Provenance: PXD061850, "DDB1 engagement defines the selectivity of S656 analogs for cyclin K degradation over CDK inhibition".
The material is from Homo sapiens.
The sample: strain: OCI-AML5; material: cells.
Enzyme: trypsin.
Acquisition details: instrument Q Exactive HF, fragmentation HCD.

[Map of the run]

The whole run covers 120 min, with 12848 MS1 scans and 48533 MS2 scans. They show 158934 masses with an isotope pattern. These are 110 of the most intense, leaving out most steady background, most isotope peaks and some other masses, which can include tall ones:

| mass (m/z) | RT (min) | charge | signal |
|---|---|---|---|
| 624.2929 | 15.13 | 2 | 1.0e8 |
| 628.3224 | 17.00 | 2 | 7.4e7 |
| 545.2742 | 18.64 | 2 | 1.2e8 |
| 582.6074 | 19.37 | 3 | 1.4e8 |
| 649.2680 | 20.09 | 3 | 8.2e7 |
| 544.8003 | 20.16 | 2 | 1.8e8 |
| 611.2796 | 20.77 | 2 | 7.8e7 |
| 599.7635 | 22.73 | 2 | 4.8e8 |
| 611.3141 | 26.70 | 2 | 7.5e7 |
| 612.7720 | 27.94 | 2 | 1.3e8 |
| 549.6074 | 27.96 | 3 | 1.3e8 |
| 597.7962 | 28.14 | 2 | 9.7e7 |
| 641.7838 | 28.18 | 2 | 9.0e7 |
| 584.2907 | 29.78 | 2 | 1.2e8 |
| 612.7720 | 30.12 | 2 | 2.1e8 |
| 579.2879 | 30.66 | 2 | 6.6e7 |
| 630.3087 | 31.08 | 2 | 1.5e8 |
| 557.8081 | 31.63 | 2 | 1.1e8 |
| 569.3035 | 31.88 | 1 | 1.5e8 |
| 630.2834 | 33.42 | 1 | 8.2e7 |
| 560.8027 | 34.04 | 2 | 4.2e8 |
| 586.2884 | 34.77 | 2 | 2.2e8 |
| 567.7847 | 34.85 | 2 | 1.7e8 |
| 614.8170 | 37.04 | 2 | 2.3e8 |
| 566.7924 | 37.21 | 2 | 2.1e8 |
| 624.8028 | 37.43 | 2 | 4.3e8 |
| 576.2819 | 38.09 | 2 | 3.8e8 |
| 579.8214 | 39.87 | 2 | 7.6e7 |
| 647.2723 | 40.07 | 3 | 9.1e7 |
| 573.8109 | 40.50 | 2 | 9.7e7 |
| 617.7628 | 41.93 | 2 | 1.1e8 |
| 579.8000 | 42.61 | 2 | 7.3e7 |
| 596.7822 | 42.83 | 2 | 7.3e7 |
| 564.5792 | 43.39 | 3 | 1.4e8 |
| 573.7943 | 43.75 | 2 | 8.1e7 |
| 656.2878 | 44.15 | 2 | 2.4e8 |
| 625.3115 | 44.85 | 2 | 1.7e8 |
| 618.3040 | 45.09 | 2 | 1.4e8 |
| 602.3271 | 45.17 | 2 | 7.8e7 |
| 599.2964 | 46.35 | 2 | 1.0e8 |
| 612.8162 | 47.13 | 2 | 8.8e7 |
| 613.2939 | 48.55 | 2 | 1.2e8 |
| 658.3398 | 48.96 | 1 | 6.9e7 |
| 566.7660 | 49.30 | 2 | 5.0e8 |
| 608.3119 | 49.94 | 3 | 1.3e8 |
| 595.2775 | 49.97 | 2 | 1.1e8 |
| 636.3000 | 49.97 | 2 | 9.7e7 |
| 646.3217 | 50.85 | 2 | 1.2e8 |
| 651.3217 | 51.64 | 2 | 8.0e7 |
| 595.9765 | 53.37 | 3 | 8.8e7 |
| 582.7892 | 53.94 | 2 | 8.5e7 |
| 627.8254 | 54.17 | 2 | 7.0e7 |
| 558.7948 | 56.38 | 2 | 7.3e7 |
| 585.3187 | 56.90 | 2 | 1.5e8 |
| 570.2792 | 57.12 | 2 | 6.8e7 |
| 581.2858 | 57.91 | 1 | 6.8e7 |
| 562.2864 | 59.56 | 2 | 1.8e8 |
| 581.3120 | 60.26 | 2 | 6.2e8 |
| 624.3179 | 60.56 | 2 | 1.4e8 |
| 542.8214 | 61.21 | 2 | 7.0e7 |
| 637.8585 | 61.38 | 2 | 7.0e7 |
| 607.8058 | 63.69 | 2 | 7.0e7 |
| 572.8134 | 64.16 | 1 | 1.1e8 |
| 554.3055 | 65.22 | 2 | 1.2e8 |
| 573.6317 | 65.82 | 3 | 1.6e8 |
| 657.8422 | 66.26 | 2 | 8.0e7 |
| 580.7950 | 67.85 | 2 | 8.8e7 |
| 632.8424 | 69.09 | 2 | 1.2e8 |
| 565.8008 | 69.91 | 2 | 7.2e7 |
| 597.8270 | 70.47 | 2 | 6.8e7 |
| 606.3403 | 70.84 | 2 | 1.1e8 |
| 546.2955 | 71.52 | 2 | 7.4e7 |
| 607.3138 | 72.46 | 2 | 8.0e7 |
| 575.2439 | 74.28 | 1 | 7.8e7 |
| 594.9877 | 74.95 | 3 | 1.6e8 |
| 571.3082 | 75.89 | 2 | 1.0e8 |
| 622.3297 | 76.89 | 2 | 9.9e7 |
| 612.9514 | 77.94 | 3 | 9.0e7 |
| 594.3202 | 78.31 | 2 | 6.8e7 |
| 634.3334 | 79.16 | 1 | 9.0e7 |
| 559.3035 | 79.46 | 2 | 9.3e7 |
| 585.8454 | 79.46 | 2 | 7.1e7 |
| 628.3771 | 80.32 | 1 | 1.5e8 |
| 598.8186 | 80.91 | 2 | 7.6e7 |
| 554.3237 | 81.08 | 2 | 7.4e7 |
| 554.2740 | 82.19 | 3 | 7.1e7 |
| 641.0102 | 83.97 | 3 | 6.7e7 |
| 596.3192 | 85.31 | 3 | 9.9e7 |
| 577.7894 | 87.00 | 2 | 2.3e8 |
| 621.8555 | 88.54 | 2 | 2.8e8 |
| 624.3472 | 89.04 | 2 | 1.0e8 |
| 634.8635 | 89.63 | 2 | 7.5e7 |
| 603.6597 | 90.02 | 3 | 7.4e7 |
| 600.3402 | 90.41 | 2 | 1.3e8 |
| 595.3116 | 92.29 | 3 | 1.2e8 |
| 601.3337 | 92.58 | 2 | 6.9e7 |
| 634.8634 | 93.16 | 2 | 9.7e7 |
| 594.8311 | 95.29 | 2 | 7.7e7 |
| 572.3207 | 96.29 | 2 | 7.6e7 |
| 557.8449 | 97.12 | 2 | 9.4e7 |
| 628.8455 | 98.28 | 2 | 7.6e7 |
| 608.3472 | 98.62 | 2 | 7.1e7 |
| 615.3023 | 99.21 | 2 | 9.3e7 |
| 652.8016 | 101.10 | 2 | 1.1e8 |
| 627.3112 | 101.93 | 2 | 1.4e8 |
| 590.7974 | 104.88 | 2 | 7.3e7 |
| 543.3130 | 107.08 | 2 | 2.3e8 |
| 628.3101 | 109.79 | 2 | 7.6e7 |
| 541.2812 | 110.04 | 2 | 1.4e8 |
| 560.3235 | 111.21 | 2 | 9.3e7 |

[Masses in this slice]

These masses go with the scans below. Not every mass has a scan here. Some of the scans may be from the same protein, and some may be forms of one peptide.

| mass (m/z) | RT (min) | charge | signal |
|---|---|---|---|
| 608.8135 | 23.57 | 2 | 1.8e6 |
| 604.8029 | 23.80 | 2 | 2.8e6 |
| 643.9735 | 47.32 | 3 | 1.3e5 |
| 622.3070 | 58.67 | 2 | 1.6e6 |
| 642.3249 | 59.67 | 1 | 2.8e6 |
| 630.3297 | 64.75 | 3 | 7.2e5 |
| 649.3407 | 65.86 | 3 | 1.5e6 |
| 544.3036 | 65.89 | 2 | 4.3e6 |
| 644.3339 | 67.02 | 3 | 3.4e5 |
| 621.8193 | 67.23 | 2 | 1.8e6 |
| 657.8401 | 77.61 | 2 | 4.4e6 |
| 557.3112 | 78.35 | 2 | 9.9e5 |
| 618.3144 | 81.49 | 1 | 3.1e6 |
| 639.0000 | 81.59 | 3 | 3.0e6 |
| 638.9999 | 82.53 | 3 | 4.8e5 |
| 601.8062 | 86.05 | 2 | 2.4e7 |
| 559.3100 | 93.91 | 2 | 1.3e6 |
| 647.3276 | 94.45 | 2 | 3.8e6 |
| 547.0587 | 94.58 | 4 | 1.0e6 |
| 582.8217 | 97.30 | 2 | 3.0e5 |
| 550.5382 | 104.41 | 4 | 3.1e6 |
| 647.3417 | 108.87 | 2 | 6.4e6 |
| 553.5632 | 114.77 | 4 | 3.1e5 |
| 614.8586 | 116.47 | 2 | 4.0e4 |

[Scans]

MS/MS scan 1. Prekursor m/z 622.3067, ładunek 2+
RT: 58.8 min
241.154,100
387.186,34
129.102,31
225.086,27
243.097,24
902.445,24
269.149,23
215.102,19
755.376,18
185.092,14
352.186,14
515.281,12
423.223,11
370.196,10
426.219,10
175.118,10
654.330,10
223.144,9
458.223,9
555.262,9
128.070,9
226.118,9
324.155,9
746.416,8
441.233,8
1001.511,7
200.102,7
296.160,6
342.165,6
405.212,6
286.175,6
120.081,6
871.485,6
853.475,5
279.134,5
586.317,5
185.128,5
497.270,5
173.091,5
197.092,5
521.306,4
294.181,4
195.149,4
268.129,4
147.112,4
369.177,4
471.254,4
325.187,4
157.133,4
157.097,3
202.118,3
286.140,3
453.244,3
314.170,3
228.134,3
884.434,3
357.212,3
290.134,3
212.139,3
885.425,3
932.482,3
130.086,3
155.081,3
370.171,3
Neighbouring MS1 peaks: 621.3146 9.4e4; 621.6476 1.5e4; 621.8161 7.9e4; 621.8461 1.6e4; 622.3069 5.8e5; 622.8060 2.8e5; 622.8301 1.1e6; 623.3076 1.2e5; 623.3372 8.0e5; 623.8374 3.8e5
Possible peptides:
1) (+26)-ESVFTVEGGHR [0.80]
Fragment assignments: 120.081 [immonium F]; 128.070 [a1]; 175.118 [y1]; 215.102 [a2]; 225.086 [b2-H2O]; 243.097 [b2]; 268.129 [internal VEG-H2O]; 286.140 [internal VEG]; 314.170 [a3]; 324.155 [b3-H2O]; 342.165 [b3]; 387.186 [internal TVEG]; 426.219 [y4]; 555.262 [y5]; 654.330 [y6]; 755.376 [y7]; 884.434 [y8-H2O]; 885.425 [y8-NH3]; 902.445 [y8]; 1001.511 [y9]

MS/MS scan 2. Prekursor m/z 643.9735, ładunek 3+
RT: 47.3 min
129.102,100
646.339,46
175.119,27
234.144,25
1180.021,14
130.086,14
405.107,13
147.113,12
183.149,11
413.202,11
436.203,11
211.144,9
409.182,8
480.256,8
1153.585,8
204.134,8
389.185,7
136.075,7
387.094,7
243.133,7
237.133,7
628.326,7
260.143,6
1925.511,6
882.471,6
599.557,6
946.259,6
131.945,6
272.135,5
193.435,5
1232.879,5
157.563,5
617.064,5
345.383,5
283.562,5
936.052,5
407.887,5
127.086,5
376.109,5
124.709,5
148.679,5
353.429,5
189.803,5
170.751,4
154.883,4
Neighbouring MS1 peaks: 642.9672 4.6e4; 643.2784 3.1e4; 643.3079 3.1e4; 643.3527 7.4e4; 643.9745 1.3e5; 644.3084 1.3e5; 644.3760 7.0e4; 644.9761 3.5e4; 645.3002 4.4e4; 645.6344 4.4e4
Possible peptides:
1) MKEDC(cam)LPSSHVPISDSK [0.99]
Fragment assignments: 129.102 [y1-H2O]; 130.086 [y1-NH3]; 147.113 [y1]; 234.144 [y2]; 260.143 [b2]; 387.094 [internal EDC(cam)-H2O]; 389.185 [b3]; 405.107 [internal EDC(cam)]; 409.182 [internal PSSH]; 413.202 [internal PISD]; 436.203 [y4]; 628.326 [y6-H2O]; 646.339 [y6]; 882.471 [y8]; 1153.585 [y11]

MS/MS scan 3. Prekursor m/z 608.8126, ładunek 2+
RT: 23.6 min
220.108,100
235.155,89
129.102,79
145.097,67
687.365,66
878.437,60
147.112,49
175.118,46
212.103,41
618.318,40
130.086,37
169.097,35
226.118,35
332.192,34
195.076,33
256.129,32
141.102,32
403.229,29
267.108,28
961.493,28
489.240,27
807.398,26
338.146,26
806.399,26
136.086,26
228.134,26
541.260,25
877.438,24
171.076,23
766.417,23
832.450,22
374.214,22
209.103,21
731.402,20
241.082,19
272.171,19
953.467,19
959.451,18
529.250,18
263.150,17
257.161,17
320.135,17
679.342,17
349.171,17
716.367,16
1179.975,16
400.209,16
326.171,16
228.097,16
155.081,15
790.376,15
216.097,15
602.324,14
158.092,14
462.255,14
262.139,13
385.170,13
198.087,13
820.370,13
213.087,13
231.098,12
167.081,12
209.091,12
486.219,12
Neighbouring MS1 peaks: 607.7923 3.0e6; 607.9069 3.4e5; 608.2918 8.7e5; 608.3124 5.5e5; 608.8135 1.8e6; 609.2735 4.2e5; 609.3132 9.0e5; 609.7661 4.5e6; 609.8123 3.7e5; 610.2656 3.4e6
Possible peptides:
1) (+26)-TQETLSQAGQK [0.90]
Fragment assignments: 129.102 [y1-H2O]; 130.086 [y1-NH3]; 147.112 [y1]; 228.134 [a2]; 256.129 [b2]; 257.161 [y2-H2O]; 332.192 [y3]; 385.170 [b3]; 403.229 [y4]; 486.219 [b4]; 618.318 [y6]; 731.402 [y7]; 832.450 [y8]; 961.493 [y9]

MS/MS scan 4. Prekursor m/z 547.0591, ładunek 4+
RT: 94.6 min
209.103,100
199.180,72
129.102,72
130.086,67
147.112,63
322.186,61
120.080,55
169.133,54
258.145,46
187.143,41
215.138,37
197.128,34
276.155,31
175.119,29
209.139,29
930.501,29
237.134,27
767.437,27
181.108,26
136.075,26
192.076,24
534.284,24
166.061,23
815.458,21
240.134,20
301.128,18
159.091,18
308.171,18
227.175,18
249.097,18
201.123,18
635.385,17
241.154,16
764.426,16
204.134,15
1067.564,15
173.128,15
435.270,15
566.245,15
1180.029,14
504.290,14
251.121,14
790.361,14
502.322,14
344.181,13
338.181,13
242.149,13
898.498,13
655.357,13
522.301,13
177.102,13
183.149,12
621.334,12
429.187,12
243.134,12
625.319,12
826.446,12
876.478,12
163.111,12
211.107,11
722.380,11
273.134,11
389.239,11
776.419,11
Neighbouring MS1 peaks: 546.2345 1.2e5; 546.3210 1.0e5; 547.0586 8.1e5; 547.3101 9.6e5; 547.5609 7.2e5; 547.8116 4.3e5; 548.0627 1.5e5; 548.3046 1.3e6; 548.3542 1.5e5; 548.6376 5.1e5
Possible peptides:
1) LLAHVTLELQHYHQLLEK [0.99]
Fragment assignments: 129.102 [y1-H2O]; 130.086 [y1-NH3]; 136.075 [immonium Y]; 147.112 [y1]; 199.180 [a2]; 227.175 [b2]; 258.145 [y2-H2O]; 276.155 [y2]; 308.171 [internal AHV]; 322.186 [internal LAH]; 338.181 [internal HVT]; 344.181 [internal TLE]; 389.239 [y3]; 429.187 [internal QHY]; 435.270 [b4]; 502.322 [y4]; 534.284 [y8²⁺]; 566.245 [internal QHYH]; 635.385 [b6]; 767.437 [y6]; 826.446 [y13²⁺]; 930.501 [y7]; 1067.564 [y8]

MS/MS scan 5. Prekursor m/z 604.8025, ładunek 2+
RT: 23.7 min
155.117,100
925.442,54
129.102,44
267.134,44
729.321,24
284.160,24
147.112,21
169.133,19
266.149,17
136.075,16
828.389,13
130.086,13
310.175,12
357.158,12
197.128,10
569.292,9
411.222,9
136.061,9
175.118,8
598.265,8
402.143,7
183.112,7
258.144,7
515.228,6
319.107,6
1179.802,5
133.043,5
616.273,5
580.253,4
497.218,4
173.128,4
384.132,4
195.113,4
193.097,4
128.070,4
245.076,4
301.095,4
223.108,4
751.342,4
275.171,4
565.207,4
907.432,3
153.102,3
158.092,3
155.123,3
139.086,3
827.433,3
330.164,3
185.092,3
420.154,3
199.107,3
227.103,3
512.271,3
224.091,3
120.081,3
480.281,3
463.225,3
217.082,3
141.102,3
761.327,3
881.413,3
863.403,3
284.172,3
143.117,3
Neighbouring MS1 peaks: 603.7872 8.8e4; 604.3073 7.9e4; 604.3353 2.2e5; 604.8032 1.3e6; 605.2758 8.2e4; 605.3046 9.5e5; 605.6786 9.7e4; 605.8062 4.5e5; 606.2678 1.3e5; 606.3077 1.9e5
Possible peptides:
1) (+26)-EKPVC(cam)GTTYK [0.85]
Fragment assignments: 128.070 [a1]; 129.102 [y1-H2O]; 130.086 [y1-NH3]; 133.043 [immonium C(cam)]; 136.075 [immonium Y]; 147.112 [y1]; 169.133 [internal PV-CO]; 197.128 [internal PV]; 266.149 [b2-H2O]; 267.134 [b2-NH3]; 284.160 [b2]; 301.095 [internal C(cam)GT-H2O]; 310.175 [y2]; 319.107 [internal C(cam)GT]; 357.158 [internal PVC(cam)]; 411.222 [y3]; 420.154 [internal C(cam)GTT]; 463.225 [y8²⁺]; 480.281 [b4]; 512.271 [y4]; 515.228 [internal PVC(cam)GT]; 569.292 [y5]; 616.273 [internal PVC(cam)GTT]; 729.321 [y6]; 828.389 [y7]; 881.413 [b8-H2O]; 907.432 [y8-H2O]; 925.442 [y8]

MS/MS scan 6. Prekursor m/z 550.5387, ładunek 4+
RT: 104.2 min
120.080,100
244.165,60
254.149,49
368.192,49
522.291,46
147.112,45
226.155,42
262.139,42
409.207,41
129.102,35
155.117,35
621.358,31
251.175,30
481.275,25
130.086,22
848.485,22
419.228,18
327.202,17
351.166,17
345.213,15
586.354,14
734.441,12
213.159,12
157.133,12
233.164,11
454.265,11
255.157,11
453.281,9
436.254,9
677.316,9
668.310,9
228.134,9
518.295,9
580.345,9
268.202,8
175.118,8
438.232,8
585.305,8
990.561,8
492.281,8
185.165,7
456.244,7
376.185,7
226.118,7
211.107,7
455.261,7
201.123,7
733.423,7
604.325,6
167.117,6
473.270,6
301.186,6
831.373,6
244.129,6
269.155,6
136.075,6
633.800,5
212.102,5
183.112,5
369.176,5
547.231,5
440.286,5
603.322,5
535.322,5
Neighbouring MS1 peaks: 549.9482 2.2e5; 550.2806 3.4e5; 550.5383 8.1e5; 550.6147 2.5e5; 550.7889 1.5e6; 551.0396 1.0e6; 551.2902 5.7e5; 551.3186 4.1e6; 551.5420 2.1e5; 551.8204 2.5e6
Possible peptides:
1) (+26)-LKGEMMDLQHGSLFLQTPK [0.85]
Fragment assignments: 120.080 [immonium F]; 129.102 [y1-H2O]; 130.086 [y1-NH3]; 147.112 [y1]; 226.155 [y2-H2O]; 228.134 [y4-H2O²⁺]; 244.165 [y2]; 251.175 [b2-NH3]; 268.202 [b2]; 327.202 [y3-H2O]; 345.213 [y3]; 419.228 [y11³⁺]; 436.254 [b4-H2O]; 454.265 [b4]; 455.261 [y4-H2O]; 456.244 [y4-NH3]; 473.270 [y4]; 585.305 [b5]; 586.354 [y5]; 633.800 [b11²⁺]; 668.310 [b12-H2O²⁺]; 677.316 [b12²⁺]; 733.423 [y6]; 831.373 [b7]; 990.561 [y9]

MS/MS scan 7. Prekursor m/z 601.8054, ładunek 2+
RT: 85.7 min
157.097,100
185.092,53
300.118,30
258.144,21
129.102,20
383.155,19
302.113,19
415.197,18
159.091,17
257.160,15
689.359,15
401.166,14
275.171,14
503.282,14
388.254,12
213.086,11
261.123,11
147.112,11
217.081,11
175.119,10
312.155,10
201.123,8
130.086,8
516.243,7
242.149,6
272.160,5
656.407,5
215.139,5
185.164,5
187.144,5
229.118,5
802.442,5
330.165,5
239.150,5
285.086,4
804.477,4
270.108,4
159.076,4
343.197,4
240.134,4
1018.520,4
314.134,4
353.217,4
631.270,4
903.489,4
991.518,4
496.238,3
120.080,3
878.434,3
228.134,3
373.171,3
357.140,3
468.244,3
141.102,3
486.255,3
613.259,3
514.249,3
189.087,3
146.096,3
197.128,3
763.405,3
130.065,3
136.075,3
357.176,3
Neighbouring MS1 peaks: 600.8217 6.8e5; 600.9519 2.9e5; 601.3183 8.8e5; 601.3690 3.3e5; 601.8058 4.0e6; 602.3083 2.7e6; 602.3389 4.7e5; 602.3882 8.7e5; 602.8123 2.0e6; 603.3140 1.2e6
Possible peptides:
1) (+26)-SADTLWDIQK [0.85]
Fragment assignments: 129.102 [y1-H2O]; 130.086 [y1-NH3]; 147.112 [y1]; 157.097 [a2]; 159.091 [immonium W]; 185.092 [b2]; 187.144 [internal TL-CO]; 189.087 [internal DT-CO]; 197.128 [internal TL-H2O]; 201.123 [internal DI-CO]; 215.139 [internal TL]; 217.081 [internal DT]; 229.118 [internal DI]; 242.149 [internal IQ]; 257.160 [y2-H2O]; 258.144 [y2-NH3]; 275.171 [y2]; 300.118 [b3]; 302.113 [internal WD]; 312.155 [internal DTL-H2O]; 330.165 [internal DTL]; 357.176 [internal DIQ]; 373.171 [a4]; 383.155 [b4-H2O]; 388.254 [y3]; 401.166 [b4]; 415.197 [internal LWD]; 486.255 [y4-NH3]; 496.238 [b5-H2O]; 503.282 [y4]; 514.249 [b5]; 516.243 [internal DTLW]; 689.359 [y5]; 802.442 [y6]; 903.489 [y7]; 1018.520 [y8]

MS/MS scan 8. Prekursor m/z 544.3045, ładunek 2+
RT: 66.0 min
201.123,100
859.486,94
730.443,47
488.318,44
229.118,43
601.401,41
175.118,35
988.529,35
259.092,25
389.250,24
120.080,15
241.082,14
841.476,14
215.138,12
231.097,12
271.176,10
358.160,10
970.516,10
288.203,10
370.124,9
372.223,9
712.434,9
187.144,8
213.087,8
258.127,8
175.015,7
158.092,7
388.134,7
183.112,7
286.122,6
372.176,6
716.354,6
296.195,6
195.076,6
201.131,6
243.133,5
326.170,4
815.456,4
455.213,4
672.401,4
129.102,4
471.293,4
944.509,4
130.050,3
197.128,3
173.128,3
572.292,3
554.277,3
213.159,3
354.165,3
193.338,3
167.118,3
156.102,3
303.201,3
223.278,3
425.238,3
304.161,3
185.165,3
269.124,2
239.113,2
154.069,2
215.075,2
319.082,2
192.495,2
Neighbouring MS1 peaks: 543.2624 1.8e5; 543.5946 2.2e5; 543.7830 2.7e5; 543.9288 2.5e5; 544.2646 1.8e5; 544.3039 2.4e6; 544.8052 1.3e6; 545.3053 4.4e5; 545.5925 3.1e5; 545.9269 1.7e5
Possible peptides:
1) VEEEIVTLR [0.99]
Fragment assignments: 158.092 [y1-NH3]; 175.118 [y1]; 185.165 [internal IV-CO]; 187.144 [internal TL-CO]; 197.128 [internal TL-H2O]; 201.123 [a2]; 213.159 [internal IV]; 215.138 [internal TL]; 229.118 [b2]; 231.097 [internal EE-CO]; 241.082 [internal EE-H2O]; 243.133 [internal EI]; 259.092 [internal EE]; 271.176 [y2-NH3]; 288.203 [y2]; 354.165 [internal EEI-H2O]; 358.160 [b3]; 370.124 [internal EEE-H2O]; 372.176 [internal EEI]; 372.223 [y3-NH3]; 388.134 [internal EEE]; 389.250 [y3]; 471.293 [y4-NH3]; 488.318 [y4]; 601.401 [y5]; 712.434 [y6-H2O]; 730.443 [y6]; 841.476 [y7-H2O]; 859.486 [y7]; 970.516 [y8-H2O]; 988.529 [y8]

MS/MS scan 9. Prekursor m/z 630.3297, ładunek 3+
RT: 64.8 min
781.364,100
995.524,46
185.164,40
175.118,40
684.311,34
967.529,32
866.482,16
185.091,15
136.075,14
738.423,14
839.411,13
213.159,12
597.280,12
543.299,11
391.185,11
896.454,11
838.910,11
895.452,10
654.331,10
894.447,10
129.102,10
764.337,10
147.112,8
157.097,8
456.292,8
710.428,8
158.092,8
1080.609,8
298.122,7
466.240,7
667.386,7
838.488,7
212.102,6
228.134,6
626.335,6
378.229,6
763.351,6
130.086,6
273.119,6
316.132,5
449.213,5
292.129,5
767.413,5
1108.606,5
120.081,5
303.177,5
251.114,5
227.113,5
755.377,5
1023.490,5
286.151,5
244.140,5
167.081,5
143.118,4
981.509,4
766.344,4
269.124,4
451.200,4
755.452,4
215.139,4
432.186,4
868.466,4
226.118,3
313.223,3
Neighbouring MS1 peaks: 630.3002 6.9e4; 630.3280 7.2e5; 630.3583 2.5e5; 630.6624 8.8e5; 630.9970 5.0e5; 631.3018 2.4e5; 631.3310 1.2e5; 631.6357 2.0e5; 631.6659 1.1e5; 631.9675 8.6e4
Possible peptides:
1) VLSRPNAQELPSMYQR [0.99]
Fragment assignments: 136.075 [immonium Y]; 157.097 [internal PS-CO]; 158.092 [y1-NH3]; 167.081 [internal PS-H2O]; 175.118 [y1]; 185.091 [internal PS]; 185.164 [a2]; 212.102 [internal PN]; 213.159 [b2]; 244.140 [internal SR]; 286.151 [y2-NH3]; 292.129 [internal YQ]; 298.122 [internal PSM-H2O]; 303.177 [y2]; 316.132 [internal PSM]; 391.185 [y6²⁺]; 449.213 [y3-NH3]; 456.292 [b4]; 466.240 [y3]; 597.280 [y4]; 667.386 [b6]; 684.311 [y5]; 710.428 [a7]; 738.423 [b7]; 763.351 [y6-H2O]; 764.337 [y6-NH3]; 781.364 [y6]; 838.488 [a8]; 838.910 [y14²⁺]; 839.411 [y14²⁺ 13C]; 866.482 [b8]; 894.447 [y7]; 895.452 [y15²⁺]; 967.529 [a9]; 995.524 [b9]; 1023.490 [y8]; 1080.609 [a10]; 1108.606 [b10]

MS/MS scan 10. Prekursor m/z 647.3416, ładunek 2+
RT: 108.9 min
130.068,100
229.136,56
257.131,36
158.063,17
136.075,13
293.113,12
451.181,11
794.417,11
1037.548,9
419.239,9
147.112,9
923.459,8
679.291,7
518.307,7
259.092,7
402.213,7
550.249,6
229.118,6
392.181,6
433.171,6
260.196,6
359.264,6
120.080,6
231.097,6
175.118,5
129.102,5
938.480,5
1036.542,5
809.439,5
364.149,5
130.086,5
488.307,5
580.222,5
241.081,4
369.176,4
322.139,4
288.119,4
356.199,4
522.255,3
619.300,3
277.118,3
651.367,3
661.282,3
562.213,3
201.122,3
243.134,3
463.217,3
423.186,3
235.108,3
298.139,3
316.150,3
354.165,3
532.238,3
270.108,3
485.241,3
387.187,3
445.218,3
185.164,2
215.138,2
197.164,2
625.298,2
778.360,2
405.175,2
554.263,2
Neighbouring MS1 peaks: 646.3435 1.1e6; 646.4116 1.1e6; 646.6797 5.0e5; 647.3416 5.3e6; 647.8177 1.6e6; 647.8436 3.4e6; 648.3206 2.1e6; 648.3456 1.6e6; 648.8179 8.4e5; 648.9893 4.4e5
Possible peptides:
1) (+26)-MVVESAYEVIK [0.90]
Fragment assignments: 129.102 [y1-H2O]; 130.068 [a1]; 130.086 [y1-NH3]; 136.075 [immonium Y]; 147.112 [y1]; 158.063 [b1]; 201.122 [internal VE-CO]; 229.118 [internal VE]; 229.136 [a2]; 235.108 [internal AY]; 257.131 [b2]; 260.196 [y2]; 270.108 [internal ESA-H2O]; 288.119 [internal ESA]; 293.113 [internal YE]; 298.139 [internal VES-H2O]; 316.150 [internal VES]; 322.139 [internal SAY]; 356.199 [b3]; 359.264 [y3]; 364.149 [internal AYE]; 387.187 [internal VESA]; 392.181 [internal YEV]; 451.181 [internal ESAY]; 463.217 [internal AYEV]; 485.241 [b4]; 488.307 [y4]; 554.263 [b5-H2O]; 625.298 [b6-H2O]; 651.367 [y5]; 809.439 [y7]; 938.480 [y8]; 1037.548 [y9]

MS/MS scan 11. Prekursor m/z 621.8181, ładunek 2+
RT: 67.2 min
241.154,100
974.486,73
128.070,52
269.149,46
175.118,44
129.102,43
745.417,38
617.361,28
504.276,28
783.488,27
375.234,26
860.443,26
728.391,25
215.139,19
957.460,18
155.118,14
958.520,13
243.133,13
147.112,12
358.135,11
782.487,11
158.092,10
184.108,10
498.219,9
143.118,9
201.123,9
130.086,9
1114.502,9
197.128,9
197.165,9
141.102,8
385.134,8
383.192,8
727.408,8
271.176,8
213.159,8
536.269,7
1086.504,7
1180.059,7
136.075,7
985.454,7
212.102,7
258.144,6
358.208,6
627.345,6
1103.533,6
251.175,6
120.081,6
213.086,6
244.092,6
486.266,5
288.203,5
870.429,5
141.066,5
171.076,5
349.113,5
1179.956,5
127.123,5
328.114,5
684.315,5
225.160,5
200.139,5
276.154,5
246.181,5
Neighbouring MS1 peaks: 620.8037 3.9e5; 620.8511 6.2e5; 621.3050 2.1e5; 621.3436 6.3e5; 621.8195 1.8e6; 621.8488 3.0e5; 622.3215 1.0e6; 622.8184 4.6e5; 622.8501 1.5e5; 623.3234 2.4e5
Possible peptides:
1) (+26)-LENDQIESLR [0.85]
Fragment assignments: 158.092 [y1-NH3]; 175.118 [y1]; 201.123 [internal SL]; 215.139 [internal IE-CO]; 241.154 [a2]; 243.133 [internal IE]; 244.092 [internal EN]; 269.149 [b2]; 271.176 [y2-NH3]; 288.203 [y2]; 358.135 [internal NDQ]; 358.208 [y3-NH3]; 375.234 [y3]; 383.192 [b3]; 486.266 [y4-H2O]; 498.219 [b4]; 504.276 [y4]; 617.361 [y5]; 727.408 [y6-H2O]; 728.391 [y6-NH3]; 745.417 [y6]; 860.443 [y7]; 957.460 [y8-NH3]; 974.486 [y8]; 1086.504 [y9-NH3]; 1103.533 [y9]

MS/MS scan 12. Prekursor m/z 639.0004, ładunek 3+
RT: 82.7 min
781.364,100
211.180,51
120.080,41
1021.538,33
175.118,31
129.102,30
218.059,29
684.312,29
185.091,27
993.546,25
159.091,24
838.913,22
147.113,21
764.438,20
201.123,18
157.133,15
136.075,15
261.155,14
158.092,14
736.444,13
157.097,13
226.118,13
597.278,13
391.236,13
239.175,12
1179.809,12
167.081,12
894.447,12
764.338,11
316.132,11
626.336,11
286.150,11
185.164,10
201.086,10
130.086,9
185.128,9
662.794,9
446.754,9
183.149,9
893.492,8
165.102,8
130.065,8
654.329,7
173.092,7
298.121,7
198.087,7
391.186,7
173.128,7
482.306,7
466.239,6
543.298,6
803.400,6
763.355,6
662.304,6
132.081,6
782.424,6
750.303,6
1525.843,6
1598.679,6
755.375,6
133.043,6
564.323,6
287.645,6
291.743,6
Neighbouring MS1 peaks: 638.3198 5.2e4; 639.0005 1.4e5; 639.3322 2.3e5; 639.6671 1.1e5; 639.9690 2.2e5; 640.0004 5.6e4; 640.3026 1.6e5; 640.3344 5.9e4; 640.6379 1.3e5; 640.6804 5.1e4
Against scan 9, the neutral mass is about 26.01 Da heavier. The peaks in common include scan 9's y1, y3, y4, y5, y6, y6²⁺, y7 and y14²⁺. Shifted by that mass: scan 9's b2 to 239.175, b4 to 482.306, b7 to 764.438, b9 to 1021.538.
Possible peptides:
1) (+26)-VLSRPNAQELPSMYQR [0.80]
Fragment assignments: 136.075 [immonium Y]; 157.097 [internal PS-CO]; 158.092 [y1-NH3]; 167.081 [internal PS-H2O]; 173.128 [internal LS-CO]; 175.118 [y1]; 185.091 [internal PS]; 201.123 [internal LS]; 211.180 [a2]; 239.175 [b2]; 286.150 [y2-NH3]; 298.121 [internal PSM-H2O]; 316.132 [internal PSM]; 391.186 [y6²⁺]; 446.754 [b8²⁺]; 466.239 [y3]; 482.306 [b4]; 597.278 [y4]; 684.312 [y5]; 736.444 [a7]; 763.355 [y6-H2O]; 764.338 [y6-NH3]; 764.438 [b7]; 781.364 [y6]; 838.913 [y14²⁺]; 894.447 [y7]; 993.546 [a9]; 1021.538 [b9]

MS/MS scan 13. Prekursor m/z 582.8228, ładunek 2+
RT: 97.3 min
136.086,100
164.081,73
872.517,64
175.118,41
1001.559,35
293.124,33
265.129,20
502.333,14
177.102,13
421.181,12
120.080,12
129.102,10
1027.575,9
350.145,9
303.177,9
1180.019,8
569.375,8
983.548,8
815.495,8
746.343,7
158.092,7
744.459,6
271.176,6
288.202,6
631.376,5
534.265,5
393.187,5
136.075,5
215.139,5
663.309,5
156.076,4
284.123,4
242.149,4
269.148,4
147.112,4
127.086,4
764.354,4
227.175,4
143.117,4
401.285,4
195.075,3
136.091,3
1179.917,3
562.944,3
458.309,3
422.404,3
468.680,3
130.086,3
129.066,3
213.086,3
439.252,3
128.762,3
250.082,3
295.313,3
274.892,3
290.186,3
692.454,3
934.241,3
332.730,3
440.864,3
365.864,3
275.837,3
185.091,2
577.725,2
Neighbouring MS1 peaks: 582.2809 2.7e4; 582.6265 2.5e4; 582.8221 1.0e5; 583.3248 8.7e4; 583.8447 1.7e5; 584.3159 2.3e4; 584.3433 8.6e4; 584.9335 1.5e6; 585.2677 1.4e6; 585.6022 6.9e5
Possible peptides:
1) (+26)-HEGALETLLR [0.90]
Fragment assignments: 129.066 [internal GA]; 136.086 [a1]; 158.092 [y1-NH3]; 164.081 [b1]; 175.118 [y1]; 215.139 [internal TL]; 227.175 [internal LL]; 242.149 [internal GAL]; 265.129 [a2]; 271.176 [y2-NH3]; 288.202 [y2]; 293.124 [b2]; 350.145 [b3]; 393.187 [a4]; 401.285 [y3]; 421.181 [b4]; 502.333 [y4]; 534.265 [b5]; 631.376 [y5]; 663.309 [b6]; 744.459 [y6]; 746.343 [b7-H2O]; 764.354 [b7]; 815.495 [y7]; 872.517 [y8]; 983.548 [y9-H2O]; 1001.559 [y9]

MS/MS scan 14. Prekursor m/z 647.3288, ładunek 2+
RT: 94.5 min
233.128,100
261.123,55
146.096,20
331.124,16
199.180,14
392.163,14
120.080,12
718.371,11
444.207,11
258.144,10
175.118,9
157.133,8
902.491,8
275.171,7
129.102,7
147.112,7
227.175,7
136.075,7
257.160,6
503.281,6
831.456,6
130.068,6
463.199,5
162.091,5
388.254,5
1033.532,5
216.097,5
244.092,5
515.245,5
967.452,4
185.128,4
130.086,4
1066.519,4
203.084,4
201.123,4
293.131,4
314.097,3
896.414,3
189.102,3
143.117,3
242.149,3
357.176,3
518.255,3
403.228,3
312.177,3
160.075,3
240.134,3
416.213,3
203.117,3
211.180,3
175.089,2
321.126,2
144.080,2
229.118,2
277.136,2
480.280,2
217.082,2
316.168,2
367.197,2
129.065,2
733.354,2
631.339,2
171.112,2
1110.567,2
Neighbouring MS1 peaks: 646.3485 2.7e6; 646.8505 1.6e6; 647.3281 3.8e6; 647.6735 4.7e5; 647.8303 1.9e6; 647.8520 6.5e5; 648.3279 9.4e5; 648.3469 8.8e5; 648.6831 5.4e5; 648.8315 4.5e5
Possible peptides:
1) (+26)-SFMALSQDIQK [0.85]
Fragment assignments: 120.080 [immonium F]; 129.102 [y1-H2O]; 130.086 [y1-NH3]; 147.112 [y1]; 157.133 [internal AL-CO]; 175.089 [internal MA-CO]; 185.128 [internal AL]; 201.123 [internal LS]; 203.084 [internal MA]; 216.097 [internal SQ]; 229.118 [internal DI]; 233.128 [a2]; 242.149 [internal IQ]; 244.092 [internal QD]; 257.160 [y2-H2O]; 258.144 [y2-NH3]; 261.123 [b2]; 275.171 [y2]; 316.168 [internal MAL]; 331.124 [internal SQD]; 357.176 [internal QDI]; 388.254 [y3]; 392.163 [b3]; 444.207 [internal LSQD]; 463.199 [b4]; 503.281 [y4]; 631.339 [y5]; 718.371 [y6]; 831.456 [y7]; 902.491 [y8]; 1033.532 [y9]

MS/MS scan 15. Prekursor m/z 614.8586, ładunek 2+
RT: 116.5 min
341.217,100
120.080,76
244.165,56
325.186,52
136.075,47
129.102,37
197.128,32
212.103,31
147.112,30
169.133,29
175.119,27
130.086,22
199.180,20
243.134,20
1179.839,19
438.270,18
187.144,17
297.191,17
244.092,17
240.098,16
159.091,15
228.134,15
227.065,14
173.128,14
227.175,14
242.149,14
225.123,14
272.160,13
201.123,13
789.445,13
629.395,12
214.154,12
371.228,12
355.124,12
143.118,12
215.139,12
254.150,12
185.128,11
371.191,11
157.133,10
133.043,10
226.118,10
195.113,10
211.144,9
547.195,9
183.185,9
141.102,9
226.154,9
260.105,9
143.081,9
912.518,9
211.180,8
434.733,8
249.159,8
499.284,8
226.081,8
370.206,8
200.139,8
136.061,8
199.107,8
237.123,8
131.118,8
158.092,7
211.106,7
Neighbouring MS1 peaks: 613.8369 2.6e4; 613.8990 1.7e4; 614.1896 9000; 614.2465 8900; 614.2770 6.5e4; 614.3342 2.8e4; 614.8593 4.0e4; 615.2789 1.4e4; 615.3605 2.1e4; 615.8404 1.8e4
Possible peptides:
1) (+26)-IGQLFFGVPPK [0.90]
Fragment assignments: 120.080 [immonium F]; 129.102 [y1-H2O]; 130.086 [y1-NH3]; 147.112 [y1]; 169.133 [a2]; 197.128 [b2]; 226.154 [y2-H2O]; 244.165 [y2]; 249.159 [y5²⁺]; 254.150 [internal GVP]; 297.191 [a3]; 325.186 [b3]; 341.217 [y3]; 438.270 [b4]

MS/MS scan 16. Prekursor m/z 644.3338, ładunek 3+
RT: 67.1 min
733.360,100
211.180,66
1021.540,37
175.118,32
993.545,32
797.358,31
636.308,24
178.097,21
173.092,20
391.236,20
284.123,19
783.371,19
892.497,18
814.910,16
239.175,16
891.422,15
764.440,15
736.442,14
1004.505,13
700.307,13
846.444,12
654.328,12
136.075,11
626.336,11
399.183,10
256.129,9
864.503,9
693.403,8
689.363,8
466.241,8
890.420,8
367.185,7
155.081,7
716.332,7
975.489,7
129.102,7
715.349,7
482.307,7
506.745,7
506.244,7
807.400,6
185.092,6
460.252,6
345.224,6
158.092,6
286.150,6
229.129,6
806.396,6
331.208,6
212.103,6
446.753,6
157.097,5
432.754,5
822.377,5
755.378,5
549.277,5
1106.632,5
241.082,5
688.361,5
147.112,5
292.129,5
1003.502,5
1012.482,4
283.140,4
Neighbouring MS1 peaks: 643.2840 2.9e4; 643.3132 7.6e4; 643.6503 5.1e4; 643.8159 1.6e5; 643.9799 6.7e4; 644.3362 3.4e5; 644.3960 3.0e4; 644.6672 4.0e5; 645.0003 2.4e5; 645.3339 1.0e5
Possible peptides:
1) (+26)-VLSRPNAQELPSM(ox)YQR [0.75]
Fragment assignments: 136.075 [immonium Y]; 158.092 [y1-NH3]; 175.118 [y1]; 211.180 [a2]; 239.175 [b2]; 283.140 [internal PNA]; 286.150 [y2-NH3]; 367.185 [y6-CH4SO²⁺]; 399.183 [y6²⁺]; 446.753 [b8²⁺]; 466.241 [y3]; 482.307 [b4]; 549.277 [y4-CH4SO]; 636.308 [y5-CH4SO]; 693.403 [b6]; 700.307 [y5]; 716.332 [y12-H2O²⁺]; 733.360 [y6-CH4SO]; 736.442 [a7]; 764.440 [b7]; 797.358 [y6]; 806.396 [b14-NH3²⁺]; 814.910 [b14²⁺]; 846.444 [y7-CH4SO]; 864.503 [a8]; 892.497 [b8]; 975.489 [y8-CH4SO]; 993.545 [a9]; 1004.505 [b9-NH3]; 1021.540 [b9]

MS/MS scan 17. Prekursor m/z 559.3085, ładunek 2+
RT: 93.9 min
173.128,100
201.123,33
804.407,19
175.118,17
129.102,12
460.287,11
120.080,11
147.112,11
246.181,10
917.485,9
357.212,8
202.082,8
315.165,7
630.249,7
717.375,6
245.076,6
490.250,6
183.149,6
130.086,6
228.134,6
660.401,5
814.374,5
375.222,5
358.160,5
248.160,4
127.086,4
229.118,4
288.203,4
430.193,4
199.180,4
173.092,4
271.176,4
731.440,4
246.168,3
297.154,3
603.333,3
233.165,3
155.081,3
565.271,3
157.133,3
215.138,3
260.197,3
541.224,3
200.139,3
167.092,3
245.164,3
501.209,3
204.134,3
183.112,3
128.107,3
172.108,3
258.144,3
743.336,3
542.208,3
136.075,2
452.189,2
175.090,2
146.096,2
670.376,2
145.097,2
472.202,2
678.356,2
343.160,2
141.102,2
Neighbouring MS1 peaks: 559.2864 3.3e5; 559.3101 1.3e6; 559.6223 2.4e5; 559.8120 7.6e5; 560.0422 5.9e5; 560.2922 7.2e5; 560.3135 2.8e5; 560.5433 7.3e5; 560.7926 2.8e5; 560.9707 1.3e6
Possible peptides:
1) SLLSNLDEVK [0.99]
Fragment assignments: 129.102 [y1-H2O]; 130.086 [y1-NH3]; 147.112 [y1]; 173.128 [a2]; 183.112 [b2-H2O]; 200.139 [internal NL-CO]; 201.123 [b2]; 202.082 [internal SN]; 228.134 [internal NL]; 229.118 [internal LD]; 245.076 [internal DE]; 246.181 [y2]; 297.154 [internal LSN-H2O]; 315.165 [internal LSN]; 343.160 [internal NLD]; 357.212 [y3-H2O]; 358.160 [internal LDE]; 375.222 [y3]; 430.193 [internal SNLD]; 472.202 [internal NLDE]; 490.250 [y4]; 603.333 [y5]; 717.375 [y6]; 804.407 [y7]; 917.485 [y8]
Apparently also in the isolation window: FSHEEIAMATVTALR (3+, m/z 559.29): 175.118 [y1]; 288.203 [y2]; 460.287 [y4]; 501.209 [b4]; 630.249 [b5]; 660.401 [y6]; 731.440 [y7]; 743.336 [b6]; 814.374 [b7]

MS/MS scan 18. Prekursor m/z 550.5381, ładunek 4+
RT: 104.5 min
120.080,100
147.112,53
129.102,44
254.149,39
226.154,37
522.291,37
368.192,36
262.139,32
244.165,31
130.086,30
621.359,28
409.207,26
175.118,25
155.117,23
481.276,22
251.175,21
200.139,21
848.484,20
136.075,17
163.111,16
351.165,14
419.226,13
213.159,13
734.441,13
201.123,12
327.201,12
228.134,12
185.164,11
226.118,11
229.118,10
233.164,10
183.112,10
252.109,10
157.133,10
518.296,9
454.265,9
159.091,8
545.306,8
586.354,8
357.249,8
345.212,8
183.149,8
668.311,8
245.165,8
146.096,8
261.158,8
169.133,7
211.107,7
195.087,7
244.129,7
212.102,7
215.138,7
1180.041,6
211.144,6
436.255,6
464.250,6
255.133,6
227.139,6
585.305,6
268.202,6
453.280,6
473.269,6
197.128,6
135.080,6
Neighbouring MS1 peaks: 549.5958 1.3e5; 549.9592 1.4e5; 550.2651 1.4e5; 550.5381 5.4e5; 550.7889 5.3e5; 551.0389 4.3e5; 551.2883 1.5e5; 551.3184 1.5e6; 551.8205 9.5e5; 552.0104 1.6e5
The same precursor as scan 6 and at about the same time. Shared peaks include scan 6's b4, b5, y1, y2, y3, y4, y5 and y11³⁺.
Possible peptides:
1) (+26)-LKGEMMDLQHGSLFLQTPK [0.85]
Fragment assignments: 120.080 [immonium F]; 129.102 [y1-H2O]; 130.086 [y1-NH3]; 147.112 [y1]; 226.154 [y2-H2O]; 227.139 [y2-NH3]; 228.134 [y4-H2O²⁺]; 244.165 [y2]; 251.175 [b2-NH3]; 268.202 [b2]; 327.201 [y3-H2O]; 345.212 [y3]; 419.226 [y11³⁺]; 436.255 [b4-H2O]; 454.265 [b4]; 473.269 [y4]; 585.305 [b5]; 586.354 [y5]; 668.311 [b12-H2O²⁺]

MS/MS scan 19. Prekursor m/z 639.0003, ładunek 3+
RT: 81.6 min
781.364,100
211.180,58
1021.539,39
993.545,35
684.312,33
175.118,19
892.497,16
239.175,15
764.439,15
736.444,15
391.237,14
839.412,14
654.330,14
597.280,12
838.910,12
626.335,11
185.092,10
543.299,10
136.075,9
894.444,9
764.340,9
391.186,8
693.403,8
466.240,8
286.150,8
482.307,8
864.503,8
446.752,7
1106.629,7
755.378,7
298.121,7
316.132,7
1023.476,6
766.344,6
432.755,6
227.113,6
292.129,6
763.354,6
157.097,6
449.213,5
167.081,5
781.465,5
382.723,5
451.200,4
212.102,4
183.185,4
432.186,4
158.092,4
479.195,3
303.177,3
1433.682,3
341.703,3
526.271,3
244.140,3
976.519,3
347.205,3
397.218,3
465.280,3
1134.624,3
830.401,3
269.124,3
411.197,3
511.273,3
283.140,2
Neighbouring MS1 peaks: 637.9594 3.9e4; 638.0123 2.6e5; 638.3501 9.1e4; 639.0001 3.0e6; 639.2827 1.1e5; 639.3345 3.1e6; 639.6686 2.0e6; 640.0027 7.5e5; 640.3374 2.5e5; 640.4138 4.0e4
Compared with scan 9, the neutral mass is about 26.01 Da heavier. Recurring here: scan 9's y2, y3, y4, y5, y6, y6²⁺, y7 and y14²⁺. Shifted by that mass: that scan's b2 to 239.175, b4 to 482.307, b6 to 693.403, b7 to 764.439, b8 to 892.497.
Possible peptides:
1) (+26)-VLSRPNAQELPSMYQR [0.85]
Fragment assignments: 136.075 [immonium Y]; 157.097 [internal PS-CO]; 158.092 [y1-NH3]; 167.081 [internal PS-H2O]; 175.118 [y1]; 185.092 [internal PS]; 211.180 [a2]; 212.102 [internal PN]; 239.175 [b2]; 244.140 [internal SR]; 283.140 [internal PNA]; 286.150 [y2-NH3]; 292.129 [internal YQ]; 298.121 [internal PSM-H2O]; 303.177 [y2]; 316.132 [internal PSM]; 347.205 [b6²⁺]; 382.723 [b7²⁺]; 391.186 [y6²⁺]; 411.197 [internal PNAQ]; 446.752 [b8²⁺]; 449.213 [y3-NH3]; 465.280 [b4-NH3]; 466.240 [y3]; 479.195 [internal PSMY]; 482.307 [b4]; 511.273 [b9²⁺]; 597.280 [y4]; 684.312 [y5]; 693.403 [b6]; 736.444 [a7]; 763.354 [y6-H2O]; 764.340 [y6-NH3]; 764.439 [b7]; 781.364 [y6]; 830.401 [y14-NH3²⁺]; 838.910 [y14²⁺]; 839.412 [y14²⁺ 13C]; 864.503 [a8]; 892.497 [b8]; 894.444 [y7]; 993.545 [a9]; 1021.539 [b9]; 1106.629 [a10]; 1134.624 [b10]; 1433.682 [y12]

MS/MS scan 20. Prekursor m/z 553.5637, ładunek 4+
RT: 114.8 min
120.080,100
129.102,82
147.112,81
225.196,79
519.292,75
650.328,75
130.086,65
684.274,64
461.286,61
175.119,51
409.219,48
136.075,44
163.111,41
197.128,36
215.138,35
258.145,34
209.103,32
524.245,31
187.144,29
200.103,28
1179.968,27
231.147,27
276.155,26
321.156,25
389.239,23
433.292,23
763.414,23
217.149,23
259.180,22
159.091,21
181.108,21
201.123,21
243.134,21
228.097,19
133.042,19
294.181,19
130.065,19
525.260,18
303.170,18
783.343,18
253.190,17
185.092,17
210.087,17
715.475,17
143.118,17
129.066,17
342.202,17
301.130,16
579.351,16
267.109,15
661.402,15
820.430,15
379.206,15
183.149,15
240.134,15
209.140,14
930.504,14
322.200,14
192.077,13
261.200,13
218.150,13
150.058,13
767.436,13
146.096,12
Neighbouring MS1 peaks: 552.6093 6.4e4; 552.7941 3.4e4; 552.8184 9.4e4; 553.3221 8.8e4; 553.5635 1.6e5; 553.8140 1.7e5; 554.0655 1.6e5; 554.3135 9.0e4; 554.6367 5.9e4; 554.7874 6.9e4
Possible peptides:
1) (+26)-LLAHVTLELQHYHQLLEK [0.40]
Fragment assignments: 129.102 [y1-H2O]; 130.086 [y1-NH3]; 136.075 [immonium Y]; 147.112 [y1]; 225.196 [a2]; 231.147 [b4²⁺]; 253.190 [b2]; 258.145 [y2-H2O]; 276.155 [y2]; 322.200 [b6-H2O²⁺]; 379.206 [internal LQH]; 389.239 [y3]; 409.219 [internal AHVT]; 433.292 [a4]; 461.286 [b4]; 661.402 [b6]; 767.436 [y6]; 930.504 [y7]

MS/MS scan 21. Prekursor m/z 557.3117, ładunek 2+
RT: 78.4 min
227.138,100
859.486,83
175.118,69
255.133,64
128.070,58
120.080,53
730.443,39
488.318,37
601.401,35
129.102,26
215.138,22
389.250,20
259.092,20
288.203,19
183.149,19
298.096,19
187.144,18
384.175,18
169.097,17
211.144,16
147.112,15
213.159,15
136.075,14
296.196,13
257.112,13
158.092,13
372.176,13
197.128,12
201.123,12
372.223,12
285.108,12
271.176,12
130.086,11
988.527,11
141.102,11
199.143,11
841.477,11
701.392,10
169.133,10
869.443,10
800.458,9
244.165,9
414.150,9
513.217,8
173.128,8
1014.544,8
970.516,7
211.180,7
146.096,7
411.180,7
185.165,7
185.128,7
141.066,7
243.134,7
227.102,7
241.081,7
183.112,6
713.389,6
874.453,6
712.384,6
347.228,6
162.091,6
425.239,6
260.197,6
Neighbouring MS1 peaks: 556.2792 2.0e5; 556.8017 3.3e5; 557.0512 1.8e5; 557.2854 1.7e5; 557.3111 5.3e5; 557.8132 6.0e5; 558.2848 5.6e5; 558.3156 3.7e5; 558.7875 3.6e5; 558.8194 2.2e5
Against scan 8, the neutral mass is about 26.01 Da heavier. The peaks in common include scan 8's y1, y2, y3, y4, y5, y6, y7 and y8. Shifted by that mass: that scan's b2 to 255.133, b3 to 384.175.
Possible peptides:
1) (+26)-VEEEIVTLR [0.85]
Fragment assignments: 158.092 [y1-NH3]; 173.128 [internal VT-CO]; 175.118 [y1]; 183.112 [internal VT-H2O]; 185.165 [internal IV-CO]; 187.144 [internal TL-CO]; 197.128 [internal TL-H2O]; 201.123 [internal VT]; 213.159 [internal IV]; 215.138 [internal TL]; 227.138 [a2]; 241.081 [internal EE-H2O]; 243.134 [internal EI]; 255.133 [b2]; 259.092 [internal EE]; 271.176 [y2-NH3]; 288.203 [y2]; 372.176 [internal EEI]; 372.223 [y3-NH3]; 384.175 [b3]; 389.250 [y3]; 488.318 [y4]; 513.217 [b4]; 601.401 [y5]; 730.443 [y6]; 841.477 [y7-H2O]; 859.486 [y7]; 970.516 [y8-H2O]; 988.527 [y8]

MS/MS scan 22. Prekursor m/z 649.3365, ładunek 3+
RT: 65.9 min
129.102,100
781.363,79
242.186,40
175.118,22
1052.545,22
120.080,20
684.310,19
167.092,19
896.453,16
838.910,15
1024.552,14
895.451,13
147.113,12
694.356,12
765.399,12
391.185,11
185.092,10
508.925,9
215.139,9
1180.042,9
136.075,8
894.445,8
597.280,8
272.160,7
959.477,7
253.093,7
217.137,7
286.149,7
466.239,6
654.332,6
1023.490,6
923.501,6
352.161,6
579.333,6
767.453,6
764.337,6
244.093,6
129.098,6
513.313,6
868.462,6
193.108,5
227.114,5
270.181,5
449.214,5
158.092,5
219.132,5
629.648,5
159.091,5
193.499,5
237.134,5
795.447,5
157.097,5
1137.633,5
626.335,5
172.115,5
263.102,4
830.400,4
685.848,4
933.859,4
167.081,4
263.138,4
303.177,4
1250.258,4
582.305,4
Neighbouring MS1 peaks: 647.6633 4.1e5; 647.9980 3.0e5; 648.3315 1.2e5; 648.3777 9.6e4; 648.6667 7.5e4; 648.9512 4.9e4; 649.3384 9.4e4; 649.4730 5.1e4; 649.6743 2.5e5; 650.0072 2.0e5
Against scan 9, the neutral mass is about 57.02 Da heavier. The peaks in common include that scan's y4, y5, y6, y6²⁺, y7, y8, y14²⁺ and y15²⁺. Shifted by that mass: that scan's b2 to 270.181, b4 to 513.313, b7 to 795.447, b8 to 923.501, b9 to 1052.545.
Possible peptides:
1) (cam)-VLSRPNAQELPSMYQR [0.85]
Fragment assignments: 129.102 [a1]; 136.075 [immonium Y]; 157.097 [b1]; 158.092 [y1-NH3]; 167.081 [internal PS-H2O]; 175.118 [y1]; 185.092 [internal PS]; 242.186 [a2]; 270.181 [b2]; 286.149 [y2-NH3]; 303.177 [y2]; 391.185 [y6²⁺]; 449.214 [y3-NH3]; 466.239 [y3]; 513.313 [b4]; 597.280 [y4]; 684.310 [y5]; 764.337 [y6-NH3]; 767.453 [a7]; 781.363 [y6]; 795.447 [b7]; 830.400 [y14-NH3²⁺]; 838.910 [y14²⁺]; 894.445 [y7]; 895.451 [y15²⁺]; 923.501 [b8]; 1023.490 [y8]; 1024.552 [a9]; 1052.545 [b9]

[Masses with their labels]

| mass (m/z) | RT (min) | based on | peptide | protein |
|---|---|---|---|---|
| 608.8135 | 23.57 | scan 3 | (+26)-TQETLSQAGQK | TPD52L2 |
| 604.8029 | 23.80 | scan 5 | (+26)-EKPVC(cam)GTTYK | CAPRIN1 |
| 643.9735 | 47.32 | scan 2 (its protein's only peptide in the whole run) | MKEDC(cam)LPSSHVPISDSK | RASSF4 (rests on one peptide) |
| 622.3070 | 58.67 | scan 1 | (+26)-ESVFTVEGGHR (uncertain) | PHB2, if the peptide is right |
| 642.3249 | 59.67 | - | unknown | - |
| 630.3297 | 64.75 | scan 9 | VLSRPNAQELPSMYQR | PHB2 |
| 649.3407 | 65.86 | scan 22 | (cam)-VLSRPNAQELPSMYQR | PHB2 |
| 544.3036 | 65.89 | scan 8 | VEEEIVTLR | TPD52L2 |
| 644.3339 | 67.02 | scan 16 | (+26)-VLSRPNAQELPSM(ox)YQR (uncertain) | PHB2, if the peptide is right |
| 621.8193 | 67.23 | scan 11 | (+26)-LENDQIESLR | MARS1 |
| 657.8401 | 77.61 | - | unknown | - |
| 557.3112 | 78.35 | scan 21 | (+26)-VEEEIVTLR | TPD52L2 |
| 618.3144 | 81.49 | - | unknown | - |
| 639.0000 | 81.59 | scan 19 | (+26)-VLSRPNAQELPSMYQR | PHB2 |
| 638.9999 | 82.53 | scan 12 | (+26)-VLSRPNAQELPSMYQR (uncertain) | PHB2, if the peptide is right |
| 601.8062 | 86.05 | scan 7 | (+26)-SADTLWDIQK | LDHB |
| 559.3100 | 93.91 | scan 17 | SLLSNLDEVK | PDCD6IP |
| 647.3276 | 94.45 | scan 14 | (+26)-SFMALSQDIQK | CAPRIN1 |
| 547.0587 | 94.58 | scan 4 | LLAHVTLELQHYHQLLEK | MARS1 |
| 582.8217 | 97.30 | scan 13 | (+26)-HEGALETLLR | PDCD6IP |
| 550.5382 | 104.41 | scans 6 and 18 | (+26)-LKGEMMDLQHGSLFLQTPK | LDHB |
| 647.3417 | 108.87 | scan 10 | (+26)-MVVESAYEVIK | LDHB |
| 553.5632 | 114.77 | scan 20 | (+26)-LLAHVTLELQHYHQLLEK (only a guess) | MARS1, if the peptide is right |
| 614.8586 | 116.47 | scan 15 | (+26)-IGQLFFGVPPK | GET4 |

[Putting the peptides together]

- Scans 3, 8 and 21: 2 peptides of Tumor protein D54 (TPD52L2, O43399). These scans cover residues 56-64 and 129-139 of its 206 residues.
- Scans 4 and 11: 2 peptides of Methionine--tRNA ligase, cytoplasmic (MARS1, P56192). These scans cover residues 681-698 and 805-814 of its 900 residues. Scan 20 may belong here too.
- Scans 5 and 14: 2 peptides of Caprin-1 (CAPRIN1, Q14444). These scans cover residues 115-125 and 222-231 of its 709 residues.
- Scans 6, 7, 10 and 18: 3 peptides of L-lactate dehydrogenase B chain (LDHB, P07195). These scans cover residues 59-77, 234-244 and 320-329 of its 334 residues.
- Scans 13 and 17: 2 peptides of Programmed cell death 6-interacting protein (PDCD6IP, Q8WUM4). These scans cover residues 61-70 and 554-563 of its 868 residues.